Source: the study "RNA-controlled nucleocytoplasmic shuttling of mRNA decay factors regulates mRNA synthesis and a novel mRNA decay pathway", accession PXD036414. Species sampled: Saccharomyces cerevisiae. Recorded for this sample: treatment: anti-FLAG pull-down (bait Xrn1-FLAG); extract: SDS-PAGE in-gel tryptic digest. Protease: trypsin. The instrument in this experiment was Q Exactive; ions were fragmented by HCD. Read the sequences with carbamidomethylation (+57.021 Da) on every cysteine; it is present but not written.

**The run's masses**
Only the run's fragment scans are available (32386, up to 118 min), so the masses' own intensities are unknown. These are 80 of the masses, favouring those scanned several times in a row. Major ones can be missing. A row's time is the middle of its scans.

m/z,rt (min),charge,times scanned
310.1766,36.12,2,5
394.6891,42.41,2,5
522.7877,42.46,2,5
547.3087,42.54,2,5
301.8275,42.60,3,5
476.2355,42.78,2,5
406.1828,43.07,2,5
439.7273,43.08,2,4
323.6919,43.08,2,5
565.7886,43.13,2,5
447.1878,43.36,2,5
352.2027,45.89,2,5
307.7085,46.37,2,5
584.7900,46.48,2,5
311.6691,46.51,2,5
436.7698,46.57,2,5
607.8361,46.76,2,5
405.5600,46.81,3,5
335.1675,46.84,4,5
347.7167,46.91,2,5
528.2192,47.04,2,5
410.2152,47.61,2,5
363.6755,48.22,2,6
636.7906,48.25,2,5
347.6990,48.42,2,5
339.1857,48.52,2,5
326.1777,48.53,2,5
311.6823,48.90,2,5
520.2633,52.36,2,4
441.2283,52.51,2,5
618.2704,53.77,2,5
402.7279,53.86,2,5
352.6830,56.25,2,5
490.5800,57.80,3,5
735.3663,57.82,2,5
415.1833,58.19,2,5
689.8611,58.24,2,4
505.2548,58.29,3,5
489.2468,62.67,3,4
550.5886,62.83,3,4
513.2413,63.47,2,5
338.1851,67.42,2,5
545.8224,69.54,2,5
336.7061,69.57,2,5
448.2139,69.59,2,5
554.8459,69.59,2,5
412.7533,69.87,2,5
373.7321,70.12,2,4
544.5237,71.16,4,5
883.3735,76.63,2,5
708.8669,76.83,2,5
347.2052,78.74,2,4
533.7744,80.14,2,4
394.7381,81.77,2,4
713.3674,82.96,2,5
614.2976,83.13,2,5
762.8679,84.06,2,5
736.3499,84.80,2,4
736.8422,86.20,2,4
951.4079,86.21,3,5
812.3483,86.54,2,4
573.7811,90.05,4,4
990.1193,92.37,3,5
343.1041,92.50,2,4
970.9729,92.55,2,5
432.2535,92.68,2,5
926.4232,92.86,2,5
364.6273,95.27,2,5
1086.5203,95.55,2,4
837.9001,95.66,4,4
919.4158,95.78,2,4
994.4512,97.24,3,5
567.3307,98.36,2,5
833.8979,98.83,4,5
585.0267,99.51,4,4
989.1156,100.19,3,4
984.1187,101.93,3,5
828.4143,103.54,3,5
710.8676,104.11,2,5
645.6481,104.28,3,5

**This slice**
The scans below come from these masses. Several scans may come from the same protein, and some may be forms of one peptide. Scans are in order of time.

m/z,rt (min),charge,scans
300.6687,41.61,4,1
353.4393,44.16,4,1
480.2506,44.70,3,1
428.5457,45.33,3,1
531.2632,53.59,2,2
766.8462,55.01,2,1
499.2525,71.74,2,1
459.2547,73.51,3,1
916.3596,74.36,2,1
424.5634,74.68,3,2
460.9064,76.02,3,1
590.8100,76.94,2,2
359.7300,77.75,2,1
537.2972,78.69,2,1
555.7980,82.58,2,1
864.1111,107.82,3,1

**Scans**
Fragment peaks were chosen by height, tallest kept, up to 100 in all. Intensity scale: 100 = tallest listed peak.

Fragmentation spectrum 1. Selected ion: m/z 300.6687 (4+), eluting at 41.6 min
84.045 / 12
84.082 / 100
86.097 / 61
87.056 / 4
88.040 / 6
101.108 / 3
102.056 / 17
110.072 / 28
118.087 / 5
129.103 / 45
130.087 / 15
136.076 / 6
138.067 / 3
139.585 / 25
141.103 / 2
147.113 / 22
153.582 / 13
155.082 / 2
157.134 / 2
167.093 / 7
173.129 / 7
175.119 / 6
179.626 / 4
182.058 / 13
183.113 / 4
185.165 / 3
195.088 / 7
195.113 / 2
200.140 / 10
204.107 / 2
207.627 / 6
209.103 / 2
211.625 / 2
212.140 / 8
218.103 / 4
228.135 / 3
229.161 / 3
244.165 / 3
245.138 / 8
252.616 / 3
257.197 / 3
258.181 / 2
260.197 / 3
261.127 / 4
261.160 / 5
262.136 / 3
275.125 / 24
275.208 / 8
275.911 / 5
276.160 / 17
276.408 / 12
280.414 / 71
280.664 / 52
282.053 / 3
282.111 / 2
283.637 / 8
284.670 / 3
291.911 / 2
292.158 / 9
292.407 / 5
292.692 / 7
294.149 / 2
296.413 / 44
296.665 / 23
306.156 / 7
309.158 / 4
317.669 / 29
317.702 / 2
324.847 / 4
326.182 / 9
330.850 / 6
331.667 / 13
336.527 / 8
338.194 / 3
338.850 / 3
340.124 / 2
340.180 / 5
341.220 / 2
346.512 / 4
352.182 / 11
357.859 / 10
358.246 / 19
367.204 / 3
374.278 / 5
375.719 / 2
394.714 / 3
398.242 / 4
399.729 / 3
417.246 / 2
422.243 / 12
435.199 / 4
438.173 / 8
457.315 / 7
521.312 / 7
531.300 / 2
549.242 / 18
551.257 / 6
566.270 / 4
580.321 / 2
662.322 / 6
Annotation: 147.113 (y1); 275.208 (y2); 422.243 (y3); 211.625 (y3^2); 521.312 (y4); 261.160 (y4^2); 317.702 (y5^2); 212.140 (y5^3); 338.850 (y8^3); 357.859 (y9^3); 566.270 (b5); 283.637 (b5^2); 340.180 (b6^2); 309.158 (b8^3); 129.103 (y1-H2O); 130.087 (y1-NH3); 257.197 (y2-H2O); 258.181 (y2-NH3); 358.246 (y3-CH4SO); 179.626 (y3-CH4SO^2); 457.315 (y4-CH4SO); 229.161 (y4-CH4SO^2); 306.156 (b3-NH3); 153.582 (b3-NH3^2); 435.199 (b4-NH3); 218.103 (b4-NH3^2); 549.242 (b5-NH3); 275.125 (b5-NH3^2); 662.322 (b6-NH3); 331.667 (b6-NH3^2); 101.108 (a1); 284.670 (precursor-CH4SO^4); 296.413 (precursor-NH3^4); 438.173 (internal GHEN); 84.045 (E-H2O immonium); 84.082 (K-NH3 immonium); 86.097 (L/I immonium); 87.056 (N immonium); 102.056 (E immonium); 110.072 (H immonium); 296.665 (precursor-NH3^4 M+1)
Match: KGHENIVM[Oxidation]KK [0.99]
Source protein: Sister chromatid cohesion protein PDS5 (PDS5, Q04264)

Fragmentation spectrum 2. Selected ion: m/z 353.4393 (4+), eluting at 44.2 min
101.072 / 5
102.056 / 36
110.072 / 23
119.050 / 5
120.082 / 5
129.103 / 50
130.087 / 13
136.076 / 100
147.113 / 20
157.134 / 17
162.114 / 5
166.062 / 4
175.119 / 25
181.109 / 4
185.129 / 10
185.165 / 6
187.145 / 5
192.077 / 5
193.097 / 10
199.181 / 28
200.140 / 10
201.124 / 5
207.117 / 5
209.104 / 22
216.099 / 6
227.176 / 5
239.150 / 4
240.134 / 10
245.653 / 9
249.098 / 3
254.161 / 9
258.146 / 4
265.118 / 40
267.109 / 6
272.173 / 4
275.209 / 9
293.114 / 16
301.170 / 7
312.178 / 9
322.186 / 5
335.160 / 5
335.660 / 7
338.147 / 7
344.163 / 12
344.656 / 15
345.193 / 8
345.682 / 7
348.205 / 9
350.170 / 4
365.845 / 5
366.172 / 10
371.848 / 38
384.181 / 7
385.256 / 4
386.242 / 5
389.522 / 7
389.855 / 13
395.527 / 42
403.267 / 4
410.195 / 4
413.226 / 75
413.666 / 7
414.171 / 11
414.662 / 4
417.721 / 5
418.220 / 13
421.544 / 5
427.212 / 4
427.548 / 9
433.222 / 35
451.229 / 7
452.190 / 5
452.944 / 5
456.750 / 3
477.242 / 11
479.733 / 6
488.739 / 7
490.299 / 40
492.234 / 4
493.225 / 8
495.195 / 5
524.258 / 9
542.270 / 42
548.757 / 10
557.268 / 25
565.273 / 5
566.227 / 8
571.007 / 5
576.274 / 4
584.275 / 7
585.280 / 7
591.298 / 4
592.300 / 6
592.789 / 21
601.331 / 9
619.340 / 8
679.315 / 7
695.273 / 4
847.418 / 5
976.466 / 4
Annotation: 147.113 (y1); 275.209 (y2); 403.267 (y3); 490.299 (y4); 245.653 (y4^2); 619.340 (y5); 207.117 (y5^3); 976.466 (y8); 488.739 (y8^2); 557.268 (y9^2); 371.848 (y9^3); 592.789 (y10^2); 395.527 (y10^3); 433.222 (y11^3); 227.176 (b2); 129.103 (y1-H2O); 130.087 (y1-NH3); 385.256 (y3-H2O); 386.242 (y3-NH3); 601.331 (y5-H2O); 301.170 (y5-H2O^2); 479.733 (y8-H2O^2); 548.757 (y9-NH3^2); 584.275 (y10-NH3^2); 199.181 (a2); 322.186 (internal LAH); 338.147 (internal AHE); 451.229 (internal LAHE); 452.190 (internal AHEN); 495.195 (internal HENN); 101.072 (Q immonium); 102.056 (E immonium); 110.072 (H immonium)
Match: LLAHENNESQKK [0.99]
Source protein: Sister chromatid cohesion protein PDS5 (PDS5, Q04264)

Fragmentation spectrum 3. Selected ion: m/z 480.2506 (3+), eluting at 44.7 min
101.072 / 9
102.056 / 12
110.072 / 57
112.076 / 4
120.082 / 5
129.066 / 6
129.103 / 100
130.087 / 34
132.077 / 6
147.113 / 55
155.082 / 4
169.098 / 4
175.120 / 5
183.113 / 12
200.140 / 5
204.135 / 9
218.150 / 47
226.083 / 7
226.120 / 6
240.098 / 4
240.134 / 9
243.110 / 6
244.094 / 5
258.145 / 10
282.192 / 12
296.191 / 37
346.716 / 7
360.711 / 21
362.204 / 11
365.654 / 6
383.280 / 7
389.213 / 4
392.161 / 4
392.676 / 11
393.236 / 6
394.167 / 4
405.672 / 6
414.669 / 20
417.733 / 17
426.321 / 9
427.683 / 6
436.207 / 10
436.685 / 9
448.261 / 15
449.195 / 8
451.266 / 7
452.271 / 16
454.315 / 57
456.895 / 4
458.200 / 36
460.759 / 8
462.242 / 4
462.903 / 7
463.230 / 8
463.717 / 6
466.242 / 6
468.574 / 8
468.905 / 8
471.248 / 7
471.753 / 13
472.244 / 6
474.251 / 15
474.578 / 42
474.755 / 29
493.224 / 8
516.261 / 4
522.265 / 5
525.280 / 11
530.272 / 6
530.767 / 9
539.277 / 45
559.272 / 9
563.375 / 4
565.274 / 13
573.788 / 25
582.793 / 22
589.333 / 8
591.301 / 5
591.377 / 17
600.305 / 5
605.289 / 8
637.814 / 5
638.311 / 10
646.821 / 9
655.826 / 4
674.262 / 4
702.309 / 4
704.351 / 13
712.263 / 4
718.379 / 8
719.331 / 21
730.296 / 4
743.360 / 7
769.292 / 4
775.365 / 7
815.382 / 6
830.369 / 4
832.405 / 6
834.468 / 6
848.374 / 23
Annotation: 147.113 (y1); 362.204 (y3); 605.289 (y5); 719.331 (y6); 848.374 (y7); 493.224 (y8^2); 383.280 (b3); 454.315 (b4); 591.377 (b5); 296.191 (b5^2); 360.711 (b6^2); 834.468 (b7); 417.733 (b7^2); 474.755 (b8^2); 539.277 (b9^2); 582.793 (b10^2); 646.821 (b11^2); 129.103 (y1-H2O); 130.087 (y1-NH3); 258.145 (y2-NH3); 702.309 (y6-NH3); 830.369 (y7-H2O); 466.242 (b8-NH3^2); 530.272 (b9-H2O^2); 530.767 (b9-NH3^2); 573.788 (b10-H2O^2); 637.814 (b11-H2O^2); 638.311 (b11-NH3^2); 426.321 (a4); 563.375 (a5); 474.251 (precursor-H2O^3); 474.578 (precursor-NH3^3); 226.083 (internal EN-H2O); 244.094 (internal EN); 101.072 (Q immonium); 102.056 (E immonium); 110.072 (H immonium)
Match: RLLAHENNESQK [0.99]
Source protein: Sister chromatid cohesion protein PDS5 (PDS5, Q04264)

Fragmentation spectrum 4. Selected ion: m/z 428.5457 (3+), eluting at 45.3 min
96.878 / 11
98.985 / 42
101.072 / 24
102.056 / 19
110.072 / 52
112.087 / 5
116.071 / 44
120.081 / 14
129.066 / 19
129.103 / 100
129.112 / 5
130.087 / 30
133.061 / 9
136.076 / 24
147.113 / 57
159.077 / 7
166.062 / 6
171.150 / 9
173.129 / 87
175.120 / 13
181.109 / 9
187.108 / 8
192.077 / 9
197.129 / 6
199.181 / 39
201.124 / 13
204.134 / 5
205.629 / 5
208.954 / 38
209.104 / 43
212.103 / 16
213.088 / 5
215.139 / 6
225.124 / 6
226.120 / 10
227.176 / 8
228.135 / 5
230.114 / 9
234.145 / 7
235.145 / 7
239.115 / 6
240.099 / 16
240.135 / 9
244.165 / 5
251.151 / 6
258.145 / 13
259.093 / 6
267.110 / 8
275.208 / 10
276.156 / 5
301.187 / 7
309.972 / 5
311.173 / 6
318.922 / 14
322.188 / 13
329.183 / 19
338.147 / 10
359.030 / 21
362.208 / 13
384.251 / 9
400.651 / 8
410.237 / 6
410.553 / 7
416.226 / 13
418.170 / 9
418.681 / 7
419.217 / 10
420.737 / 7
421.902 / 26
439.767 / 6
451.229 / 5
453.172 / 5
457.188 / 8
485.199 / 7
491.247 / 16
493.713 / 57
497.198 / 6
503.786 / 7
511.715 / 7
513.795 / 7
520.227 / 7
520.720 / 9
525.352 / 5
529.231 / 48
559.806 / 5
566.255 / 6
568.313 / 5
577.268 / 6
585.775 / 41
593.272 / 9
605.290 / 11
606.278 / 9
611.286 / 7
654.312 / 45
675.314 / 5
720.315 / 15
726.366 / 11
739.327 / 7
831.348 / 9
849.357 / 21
Compared with scan 2, this peptide measures about 127.11 Da lighter. Shared peaks include scan 2's b2 and y1. Shifted by that mass, divided by the ion's charge: scan 2's y8 to 849.357 (y7 here), y9^2 to 493.713 (y8^2 here), y10^2 to 529.231 (y9^2 here).
Annotation: 147.113 (y1); 362.208 (y3); 491.247 (y4); 605.290 (y5); 720.315 (y6); 849.357 (y7); 493.713 (y8^2); 529.231 (y9^2); 585.775 (y10^2); 227.176 (b2); 129.103 (y1-H2O); 130.087 (y1-NH3); 258.145 (y2-NH3); 831.348 (y7-H2O); 485.199 (y8-NH3^2); 520.227 (y9-H2O^2); 520.720 (y9-NH3^2); 199.181 (a2); 322.188 (internal LAH); 338.147 (internal AHE); 451.229 (internal LAHE); 453.172 (internal AHEN[Deamidated]); 101.072 (Q immonium); 102.056 (E immonium); 110.072 (H immonium)
Match: LLAHEN[Deamidated]NESQK [0.50]; or LLAHENN[Deamidated]ESQK [0.45]
The doubt is over which residue is modified.
Source protein: Sister chromatid cohesion protein PDS5 (PDS5, Q04264)

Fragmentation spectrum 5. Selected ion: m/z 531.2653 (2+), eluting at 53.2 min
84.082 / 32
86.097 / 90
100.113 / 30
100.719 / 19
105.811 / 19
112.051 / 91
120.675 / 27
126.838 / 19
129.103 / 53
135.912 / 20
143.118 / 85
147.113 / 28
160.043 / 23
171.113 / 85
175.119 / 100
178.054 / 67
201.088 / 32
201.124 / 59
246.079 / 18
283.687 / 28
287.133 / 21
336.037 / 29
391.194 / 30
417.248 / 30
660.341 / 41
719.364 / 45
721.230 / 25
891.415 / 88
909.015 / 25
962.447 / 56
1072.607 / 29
Annotation: 175.119 (y1); 391.194 (y3); 719.364 (y6); 891.415 (y8); 962.447 (y9); 171.113 (b2); 287.133 (y2-NH3); 143.118 (a2); 201.124 (internal LS); 86.097 (L/I immonium)
Match: VAGDSQLSER [0.99]
Source protein: MAP kinase kinase MKK2/SSP33 (MKK2, P32491)

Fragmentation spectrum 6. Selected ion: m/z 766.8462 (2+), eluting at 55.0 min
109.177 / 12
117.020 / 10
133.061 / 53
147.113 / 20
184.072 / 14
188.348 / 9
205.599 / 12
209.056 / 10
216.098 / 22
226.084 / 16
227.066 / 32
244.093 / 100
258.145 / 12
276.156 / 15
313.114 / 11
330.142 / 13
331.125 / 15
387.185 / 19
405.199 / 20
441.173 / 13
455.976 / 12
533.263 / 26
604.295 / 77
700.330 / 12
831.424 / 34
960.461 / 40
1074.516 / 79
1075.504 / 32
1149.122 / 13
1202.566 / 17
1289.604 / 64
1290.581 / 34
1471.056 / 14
Annotation: 147.113 (y1); 276.156 (y2); 405.199 (y3); 533.263 (y4); 604.295 (y5); 831.424 (y7); 960.461 (y8); 1074.516 (y9); 1202.566 (y10); 1289.604 (y11); 244.093 (b2); 331.125 (b3); 258.145 (y2-H2O); 387.185 (y3-H2O); 700.330 (y12-H2O^2); 226.084 (b2-H2O); 227.066 (b2-NH3); 313.114 (b3-H2O); 441.173 (b4-H2O); 216.098 (a2); 330.142 (internal SQN)
Match: DQSQNENLAQEEK [0.99]
Source protein: ER-derived vesicles protein ERV46 (ERV46, P39727)

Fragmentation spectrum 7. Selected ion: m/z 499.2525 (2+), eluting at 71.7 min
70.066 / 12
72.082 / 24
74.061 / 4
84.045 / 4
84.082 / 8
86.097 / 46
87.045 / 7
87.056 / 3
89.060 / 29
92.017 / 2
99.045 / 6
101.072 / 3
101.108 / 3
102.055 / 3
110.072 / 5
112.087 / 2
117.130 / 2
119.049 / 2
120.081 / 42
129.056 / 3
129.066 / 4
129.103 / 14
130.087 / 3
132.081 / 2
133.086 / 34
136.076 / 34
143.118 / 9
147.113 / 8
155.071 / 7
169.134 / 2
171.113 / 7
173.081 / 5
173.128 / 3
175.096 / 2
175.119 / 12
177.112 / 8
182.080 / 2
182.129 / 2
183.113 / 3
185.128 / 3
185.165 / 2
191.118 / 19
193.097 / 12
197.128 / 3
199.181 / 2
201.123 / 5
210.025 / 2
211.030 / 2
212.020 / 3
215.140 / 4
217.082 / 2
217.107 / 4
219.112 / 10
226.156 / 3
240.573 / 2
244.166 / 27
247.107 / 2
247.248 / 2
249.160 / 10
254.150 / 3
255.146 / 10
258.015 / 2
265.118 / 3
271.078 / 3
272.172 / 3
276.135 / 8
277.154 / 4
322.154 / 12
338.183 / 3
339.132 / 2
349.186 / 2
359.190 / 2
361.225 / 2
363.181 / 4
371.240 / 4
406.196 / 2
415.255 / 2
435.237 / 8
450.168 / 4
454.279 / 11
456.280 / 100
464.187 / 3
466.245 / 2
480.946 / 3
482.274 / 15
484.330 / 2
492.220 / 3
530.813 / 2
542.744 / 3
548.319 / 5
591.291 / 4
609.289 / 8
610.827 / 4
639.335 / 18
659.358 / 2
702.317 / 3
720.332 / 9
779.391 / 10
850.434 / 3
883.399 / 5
Annotation: 147.113 (y1); 244.166 (y2); 359.190 (y3); 609.289 (y5); 779.391 (y7); 850.434 (y8); 219.112 (b2); 276.135 (b3); 129.103 (y1-H2O); 130.087 (y1-NH3); 226.156 (y2-H2O); 191.118 (a2); 70.066 (P immonium); 84.082 (K-NH3 immonium); 86.097 (L/I immonium); 101.108 (K immonium); 120.081 (F immonium); 136.076 (Y immonium)
Match: FAGIYSDPK [0.99]
Source protein: Pre-rRNA-processing protein ESF1 (ESF1, Q06344)

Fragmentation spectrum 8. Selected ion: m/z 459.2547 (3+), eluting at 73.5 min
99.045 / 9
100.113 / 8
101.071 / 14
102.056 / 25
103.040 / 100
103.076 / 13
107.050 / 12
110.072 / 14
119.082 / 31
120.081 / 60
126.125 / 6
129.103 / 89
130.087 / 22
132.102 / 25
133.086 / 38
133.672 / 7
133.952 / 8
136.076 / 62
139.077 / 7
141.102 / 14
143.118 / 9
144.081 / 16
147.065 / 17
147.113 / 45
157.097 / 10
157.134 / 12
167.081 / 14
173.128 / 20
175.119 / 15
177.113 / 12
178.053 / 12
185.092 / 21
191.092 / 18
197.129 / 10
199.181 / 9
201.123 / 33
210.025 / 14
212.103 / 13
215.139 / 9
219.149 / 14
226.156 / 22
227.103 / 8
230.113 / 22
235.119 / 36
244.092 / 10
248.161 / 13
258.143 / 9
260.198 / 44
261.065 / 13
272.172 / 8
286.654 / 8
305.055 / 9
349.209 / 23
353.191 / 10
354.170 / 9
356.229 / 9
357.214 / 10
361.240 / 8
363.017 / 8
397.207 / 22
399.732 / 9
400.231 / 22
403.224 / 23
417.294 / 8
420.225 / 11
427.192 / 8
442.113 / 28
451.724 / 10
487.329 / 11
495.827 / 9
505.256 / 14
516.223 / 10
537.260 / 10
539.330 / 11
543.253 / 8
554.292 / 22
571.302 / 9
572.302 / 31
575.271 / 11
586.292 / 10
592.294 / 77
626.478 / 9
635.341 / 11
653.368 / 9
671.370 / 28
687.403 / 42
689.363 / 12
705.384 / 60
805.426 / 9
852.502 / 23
Annotation: 147.113 (y1); 248.161 (y2); 349.209 (y3); 592.294 (y5); 705.384 (y6); 353.191 (y6^2); 356.229 (b3); 572.302 (b5); 286.654 (b5^2); 671.370 (b6); 129.103 (y1-H2O); 130.087 (y1-NH3); 575.271 (y5-NH3); 554.292 (b5-H2O); 653.368 (b6-H2O); 102.056 (E immonium)
Match: NKIESVLNETTK [0.99]
Source protein: Fatty aldehyde dehydrogenase HFD1 (HFD1, Q04458)

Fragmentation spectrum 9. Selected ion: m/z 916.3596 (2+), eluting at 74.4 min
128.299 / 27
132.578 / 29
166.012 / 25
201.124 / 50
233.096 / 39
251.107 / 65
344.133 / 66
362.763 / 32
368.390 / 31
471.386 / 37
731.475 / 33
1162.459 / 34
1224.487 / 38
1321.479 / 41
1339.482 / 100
Annotation: 251.107 (y2); 1339.482 (b11); 233.096 (y2-H2O); 1321.479 (b11-H2O); 201.124 (a2)
Match: EVDYKDDEDDDIEMT [0.60]; or something unlisted [0.40]
Source protein: Sister chromatid cohesion protein PDS5 (PDS5, Q04264), if the peptide is right

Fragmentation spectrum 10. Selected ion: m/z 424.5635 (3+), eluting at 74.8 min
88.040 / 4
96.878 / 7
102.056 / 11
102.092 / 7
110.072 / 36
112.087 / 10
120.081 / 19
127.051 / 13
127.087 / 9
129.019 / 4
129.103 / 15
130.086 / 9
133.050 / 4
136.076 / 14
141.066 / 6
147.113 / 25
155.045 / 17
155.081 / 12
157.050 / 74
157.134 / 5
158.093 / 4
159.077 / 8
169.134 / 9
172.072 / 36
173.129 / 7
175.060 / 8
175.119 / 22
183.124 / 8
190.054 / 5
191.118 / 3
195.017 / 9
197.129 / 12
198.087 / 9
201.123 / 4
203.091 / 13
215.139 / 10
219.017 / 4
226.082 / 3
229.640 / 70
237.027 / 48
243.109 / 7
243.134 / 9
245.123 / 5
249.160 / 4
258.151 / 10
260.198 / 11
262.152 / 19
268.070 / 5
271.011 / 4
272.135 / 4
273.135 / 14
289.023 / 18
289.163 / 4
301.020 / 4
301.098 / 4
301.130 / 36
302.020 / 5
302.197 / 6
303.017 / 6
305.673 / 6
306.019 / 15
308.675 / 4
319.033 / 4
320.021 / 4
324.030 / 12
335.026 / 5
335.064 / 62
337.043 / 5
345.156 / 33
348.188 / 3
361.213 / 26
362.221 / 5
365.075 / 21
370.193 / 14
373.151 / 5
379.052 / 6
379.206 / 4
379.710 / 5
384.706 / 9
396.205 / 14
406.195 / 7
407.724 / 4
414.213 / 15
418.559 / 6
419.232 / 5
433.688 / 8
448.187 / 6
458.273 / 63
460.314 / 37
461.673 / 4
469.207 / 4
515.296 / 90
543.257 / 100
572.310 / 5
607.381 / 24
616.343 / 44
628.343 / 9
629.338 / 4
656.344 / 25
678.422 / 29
Annotation: 175.119 (y1); 262.152 (y2); 458.273 (y4); 229.640 (y4^2); 515.296 (y5); 258.151 (y5^2); 616.343 (y6); 308.675 (y6^2); 301.130 (b2); 414.213 (b3); 543.257 (b4); 272.135 (b4^2); 656.344 (b5); 158.093 (y1-NH3); 245.123 (y2-NH3); 396.205 (b3-H2O); 370.193 (b6-H2O^2); 273.135 (a2); 628.343 (a5); 418.559 (precursor-H2O^3); 127.087 (internal GP-CO); 141.066 (internal TG-H2O); 155.081 (internal GP); 159.077 (internal TG); 169.134 (internal PV-CO); 197.129 (internal PV); 215.139 (internal IT); 243.134 (internal LE); 406.195 (internal YLE); 102.056 (E immonium); 110.072 (H immonium); 112.087 (R-NH3 immonium); 136.076 (Y immonium)
Match: HYLEITGPVSR [0.99]
Source protein: NADPH--cytochrome P450 reductase (NCP1, P16603)
Probably mixed in: GNAFVTLK, 2+, precursor 425.25. Ions: 147.113 (y1); 172.072 (b2); 243.109 (b3); 260.198 (y2); 460.314 (y4); 607.381 (y5); 678.422 (y6)

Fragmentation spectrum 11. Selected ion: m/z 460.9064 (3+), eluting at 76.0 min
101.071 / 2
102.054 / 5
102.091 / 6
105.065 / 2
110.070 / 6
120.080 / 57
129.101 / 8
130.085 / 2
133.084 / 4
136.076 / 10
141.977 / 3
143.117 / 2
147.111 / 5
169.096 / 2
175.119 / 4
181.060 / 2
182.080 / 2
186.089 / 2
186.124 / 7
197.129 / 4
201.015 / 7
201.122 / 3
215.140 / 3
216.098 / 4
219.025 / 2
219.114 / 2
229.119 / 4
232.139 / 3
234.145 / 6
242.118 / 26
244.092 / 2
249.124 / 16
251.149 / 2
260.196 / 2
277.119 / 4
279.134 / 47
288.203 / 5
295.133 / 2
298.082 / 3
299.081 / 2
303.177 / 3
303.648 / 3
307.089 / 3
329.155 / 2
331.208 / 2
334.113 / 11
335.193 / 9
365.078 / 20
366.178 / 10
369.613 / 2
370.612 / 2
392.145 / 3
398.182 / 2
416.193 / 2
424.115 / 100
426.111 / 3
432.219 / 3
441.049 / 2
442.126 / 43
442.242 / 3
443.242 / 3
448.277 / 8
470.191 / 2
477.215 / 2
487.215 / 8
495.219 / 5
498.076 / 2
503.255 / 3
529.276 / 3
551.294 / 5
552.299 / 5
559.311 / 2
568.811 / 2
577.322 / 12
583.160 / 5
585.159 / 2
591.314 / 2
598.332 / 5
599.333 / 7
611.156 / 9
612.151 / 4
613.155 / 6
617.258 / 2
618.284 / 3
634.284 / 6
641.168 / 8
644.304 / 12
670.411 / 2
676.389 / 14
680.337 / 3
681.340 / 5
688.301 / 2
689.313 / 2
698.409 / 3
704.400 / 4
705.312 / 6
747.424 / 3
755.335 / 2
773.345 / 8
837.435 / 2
Annotation: 147.111 (y1); 234.145 (y2); 335.193 (y3); 448.277 (y4); 577.322 (y5); 676.389 (y6); 747.424 (y7); 487.215 (b4); 634.284 (b5); 129.101 (y1-H2O); 130.085 (y1-NH3); 559.311 (y5-H2O); 470.191 (b4-NH3); 617.258 (b5-NH3); 688.301 (b6-NH3); 101.071 (Q immonium); 102.054 (E immonium); 120.080 (F immonium)
Match: DKDQFAVEITSK [0.99]
Source protein: NADPH--cytochrome P450 reductase (NCP1, P16603)

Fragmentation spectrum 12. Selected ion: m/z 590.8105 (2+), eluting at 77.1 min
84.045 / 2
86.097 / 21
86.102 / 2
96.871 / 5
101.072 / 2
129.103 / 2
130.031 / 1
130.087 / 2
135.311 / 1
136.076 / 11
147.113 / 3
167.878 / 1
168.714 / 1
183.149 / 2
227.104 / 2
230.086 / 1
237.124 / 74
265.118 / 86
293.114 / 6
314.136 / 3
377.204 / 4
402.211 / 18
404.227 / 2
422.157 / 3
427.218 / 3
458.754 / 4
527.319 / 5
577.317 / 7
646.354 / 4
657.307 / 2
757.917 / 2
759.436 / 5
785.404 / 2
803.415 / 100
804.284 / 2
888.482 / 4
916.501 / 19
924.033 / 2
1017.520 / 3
Annotation: 147.113 (y1); 377.204 (y3); 577.317 (y5); 803.415 (y7); 402.211 (y7^2); 916.501 (y8); 458.754 (y8^2); 265.118 (b2); 129.103 (y1-H2O); 130.087 (y1-NH3); 785.404 (y7-H2O); 237.124 (a2); 227.104 (internal PE); 314.136 (internal PES); 427.218 (internal IPES); 657.307 (internal PESLTE); 84.045 (E-H2O immonium); 86.097 (L/I immonium); 136.076 (Y immonium)
Match: TYIPESLTEK [0.99]
Source protein: Sister chromatid cohesion protein PDS5 (PDS5, Q04264)

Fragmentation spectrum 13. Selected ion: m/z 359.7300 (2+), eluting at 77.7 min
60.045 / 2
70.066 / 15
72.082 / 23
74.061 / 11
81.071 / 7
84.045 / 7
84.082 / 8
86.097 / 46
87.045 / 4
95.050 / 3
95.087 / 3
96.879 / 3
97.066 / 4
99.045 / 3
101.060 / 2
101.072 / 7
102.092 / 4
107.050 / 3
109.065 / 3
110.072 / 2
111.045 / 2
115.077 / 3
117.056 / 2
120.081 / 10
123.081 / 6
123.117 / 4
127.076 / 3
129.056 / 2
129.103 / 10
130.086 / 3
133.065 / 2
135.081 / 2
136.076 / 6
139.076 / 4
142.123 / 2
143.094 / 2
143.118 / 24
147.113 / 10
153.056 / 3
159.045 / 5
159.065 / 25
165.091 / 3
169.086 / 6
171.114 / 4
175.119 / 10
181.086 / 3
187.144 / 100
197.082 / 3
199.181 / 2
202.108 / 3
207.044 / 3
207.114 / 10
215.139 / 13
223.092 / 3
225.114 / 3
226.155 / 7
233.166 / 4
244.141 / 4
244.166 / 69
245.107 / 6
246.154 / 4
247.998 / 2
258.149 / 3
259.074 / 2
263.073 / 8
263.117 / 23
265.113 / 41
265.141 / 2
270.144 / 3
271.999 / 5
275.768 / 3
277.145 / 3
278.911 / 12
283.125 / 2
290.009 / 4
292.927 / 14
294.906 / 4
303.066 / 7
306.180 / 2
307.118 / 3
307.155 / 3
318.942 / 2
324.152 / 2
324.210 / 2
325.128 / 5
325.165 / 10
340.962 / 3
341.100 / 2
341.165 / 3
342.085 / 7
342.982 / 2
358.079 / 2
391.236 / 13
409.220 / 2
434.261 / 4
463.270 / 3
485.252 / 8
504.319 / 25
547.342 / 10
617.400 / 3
Annotation: none made
Match: unknown

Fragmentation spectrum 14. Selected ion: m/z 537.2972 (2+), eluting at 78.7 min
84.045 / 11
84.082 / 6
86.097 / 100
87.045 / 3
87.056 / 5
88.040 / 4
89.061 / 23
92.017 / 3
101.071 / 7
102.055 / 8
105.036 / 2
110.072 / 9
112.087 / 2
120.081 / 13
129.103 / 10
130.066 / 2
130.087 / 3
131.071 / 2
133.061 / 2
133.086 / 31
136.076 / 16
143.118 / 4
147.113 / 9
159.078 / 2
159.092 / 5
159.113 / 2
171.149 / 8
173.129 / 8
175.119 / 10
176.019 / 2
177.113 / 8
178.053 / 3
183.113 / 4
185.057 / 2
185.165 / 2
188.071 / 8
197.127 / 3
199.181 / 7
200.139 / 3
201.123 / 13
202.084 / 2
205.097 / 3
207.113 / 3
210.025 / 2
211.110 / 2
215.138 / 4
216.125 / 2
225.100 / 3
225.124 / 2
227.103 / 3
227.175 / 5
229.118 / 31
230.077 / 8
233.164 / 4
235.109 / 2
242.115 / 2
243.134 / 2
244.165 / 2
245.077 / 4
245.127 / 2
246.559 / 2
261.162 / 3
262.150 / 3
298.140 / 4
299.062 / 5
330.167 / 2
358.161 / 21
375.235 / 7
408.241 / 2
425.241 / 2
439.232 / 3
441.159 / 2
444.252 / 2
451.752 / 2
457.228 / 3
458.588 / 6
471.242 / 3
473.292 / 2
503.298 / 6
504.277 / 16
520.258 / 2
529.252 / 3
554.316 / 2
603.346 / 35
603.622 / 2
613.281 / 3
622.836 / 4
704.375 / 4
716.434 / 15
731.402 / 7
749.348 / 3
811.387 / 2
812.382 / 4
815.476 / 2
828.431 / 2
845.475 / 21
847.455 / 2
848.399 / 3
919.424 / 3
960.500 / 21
Annotation: 175.119 (y1); 262.150 (y2); 375.235 (y3); 504.277 (y4); 603.346 (y5); 716.434 (y6); 845.475 (y7); 960.500 (y8); 229.118 (b2); 358.161 (b3); 471.242 (b4); 245.127 (y2-NH3); 211.110 (b2-H2O); 201.123 (a2); 330.167 (a3); 215.138 (internal EI-CO); 225.124 (internal EI-H2O); 243.134 (internal EI); 245.077 (internal DE); 457.228 (internal DEIV); 84.045 (E-H2O immonium); 86.097 (L/I immonium); 88.040 (D immonium); 102.055 (E immonium); 112.087 (R-NH3 immonium)
Match: IDEIVEISR [0.99]
Source protein: Fatty aldehyde dehydrogenase HFD1 (HFD1, Q04458)

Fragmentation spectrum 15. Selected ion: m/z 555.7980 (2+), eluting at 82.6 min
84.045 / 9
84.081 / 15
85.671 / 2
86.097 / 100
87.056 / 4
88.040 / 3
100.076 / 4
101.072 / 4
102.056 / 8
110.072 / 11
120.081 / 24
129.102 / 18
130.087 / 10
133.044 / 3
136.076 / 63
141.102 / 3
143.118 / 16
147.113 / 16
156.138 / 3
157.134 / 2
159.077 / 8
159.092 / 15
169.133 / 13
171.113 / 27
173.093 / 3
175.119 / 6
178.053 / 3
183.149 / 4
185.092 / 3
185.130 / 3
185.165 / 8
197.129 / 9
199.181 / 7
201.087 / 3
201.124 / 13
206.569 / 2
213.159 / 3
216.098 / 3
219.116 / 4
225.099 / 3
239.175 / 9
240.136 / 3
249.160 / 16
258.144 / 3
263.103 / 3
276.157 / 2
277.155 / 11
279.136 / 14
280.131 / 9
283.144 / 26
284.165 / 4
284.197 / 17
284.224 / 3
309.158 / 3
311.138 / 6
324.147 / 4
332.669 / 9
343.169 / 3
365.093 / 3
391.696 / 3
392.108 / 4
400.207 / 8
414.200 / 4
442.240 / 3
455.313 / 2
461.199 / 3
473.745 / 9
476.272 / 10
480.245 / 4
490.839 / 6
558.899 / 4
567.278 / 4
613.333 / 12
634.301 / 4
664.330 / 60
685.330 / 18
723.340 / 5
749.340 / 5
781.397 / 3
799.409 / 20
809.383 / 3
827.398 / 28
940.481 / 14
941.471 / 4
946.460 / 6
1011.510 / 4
Annotation: 147.113 (y1); 480.245 (y4); 567.278 (y5); 664.330 (y6); 332.669 (y6^2); 827.398 (y7); 414.200 (y7^2); 940.481 (y8); 1011.510 (y9); 171.113 (b2); 284.197 (b3); 129.102 (y1-H2O); 130.087 (y1-NH3); 809.383 (y7-H2O); 613.333 (b6-H2O); 946.460 (b9-H2O); 143.118 (a2); 157.134 (internal AI-CO); 185.092 (internal PS); 185.130 (internal AI); 249.160 (internal IY-CO); 277.155 (internal IY); 84.045 (E-H2O immonium); 84.081 (K-NH3 immonium); 86.097 (L/I immonium); 102.056 (E immonium); 120.081 (F immonium); 136.076 (Y immonium)
Match: VAIYPSEFGK [0.99]
Source protein: Pre-rRNA-processing protein ESF1 (ESF1, Q06344)

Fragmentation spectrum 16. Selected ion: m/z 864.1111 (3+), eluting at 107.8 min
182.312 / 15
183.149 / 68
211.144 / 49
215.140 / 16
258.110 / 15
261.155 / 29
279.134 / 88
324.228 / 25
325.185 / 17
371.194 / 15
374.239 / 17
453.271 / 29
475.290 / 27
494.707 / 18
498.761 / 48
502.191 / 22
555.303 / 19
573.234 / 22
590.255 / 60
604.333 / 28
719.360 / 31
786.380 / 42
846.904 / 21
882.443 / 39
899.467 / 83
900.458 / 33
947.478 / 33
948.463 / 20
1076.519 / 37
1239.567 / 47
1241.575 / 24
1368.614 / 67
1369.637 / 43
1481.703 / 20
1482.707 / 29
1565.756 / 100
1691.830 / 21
Annotation: 261.155 (y2); 374.239 (y3); 475.290 (y4); 604.333 (y5); 719.360 (y6); 947.478 (y8); 1076.519 (y9); 1239.567 (y10); 1368.614 (y11); 1481.703 (y12); 1691.830 (y14); 258.110 (b2); 590.255 (b5); 786.380 (b7); 899.467 (b8); 502.191 (b4-NH3); 573.234 (b5-NH3); 882.443 (b8-NH3); 183.149 (internal LP-CO); 211.144 (internal LP); 215.140 (internal TI); 324.228 (internal LPI); 453.271 (internal PIIE); 1482.707 (y12 M+1)
Match: QENFAPVLPIIEYEDLDETINK [0.90]
Source protein: Fatty aldehyde dehydrogenase HFD1 (HFD1, Q04458)

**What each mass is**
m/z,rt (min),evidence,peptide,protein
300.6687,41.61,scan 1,KGHENIVM[Oxidation]KK,PDS5
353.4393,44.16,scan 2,LLAHENNESQKK,PDS5
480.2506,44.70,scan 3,RLLAHENNESQK,PDS5
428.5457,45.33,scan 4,LLAHEN[Deamidated]NESQK (site uncertain),PDS5
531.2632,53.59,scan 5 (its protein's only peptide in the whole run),VAGDSQLSER,MKK2 (rests on one peptide)
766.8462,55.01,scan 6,DQSQNENLAQEEK,ERV46
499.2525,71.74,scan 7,FAGIYSDPK,ESF1
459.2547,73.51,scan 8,NKIESVLNETTK,HFD1
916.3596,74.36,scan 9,EVDYKDDEDDDIEMT (uncertain),"PDS5, if the peptide is right"
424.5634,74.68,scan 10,HYLEITGPVSR,NCP1
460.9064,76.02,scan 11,DKDQFAVEITSK,NCP1
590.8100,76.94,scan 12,TYIPESLTEK,PDS5
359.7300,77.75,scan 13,not assigned,-
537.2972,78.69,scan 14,IDEIVEISR,HFD1
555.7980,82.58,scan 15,VAIYPSEFGK,ESF1
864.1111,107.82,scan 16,QENFAPVLPIIEYEDLDETINK,HFD1

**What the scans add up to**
- Scans 1, 2, 3, 4 and 12: 5 peptides of Sister chromatid cohesion protein PDS5 (PDS5, Q04264). These scans cover residues 1162-1171, 1197-1209 and 1248-1257 of its 1277 residues. Scan 9 may belong here too.
- Scans 7 and 15: 2 peptides of Pre-rRNA-processing protein ESF1 (ESF1, Q06344). These scans cover residues 15-23 and 181-190 of its 628 residues.
- Scans 8, 14 and 16: 3 peptides of Fatty aldehyde dehydrogenase HFD1 (HFD1, Q04458). These scans cover residues 17-25, 78-89 and 368-389 of its 532 residues.
- Scans 10 and 11: 2 peptides of NADPH--cytochrome P450 reductase (NCP1, P16603). These scans cover residues 358-368 and 393-404 of its 691 residues.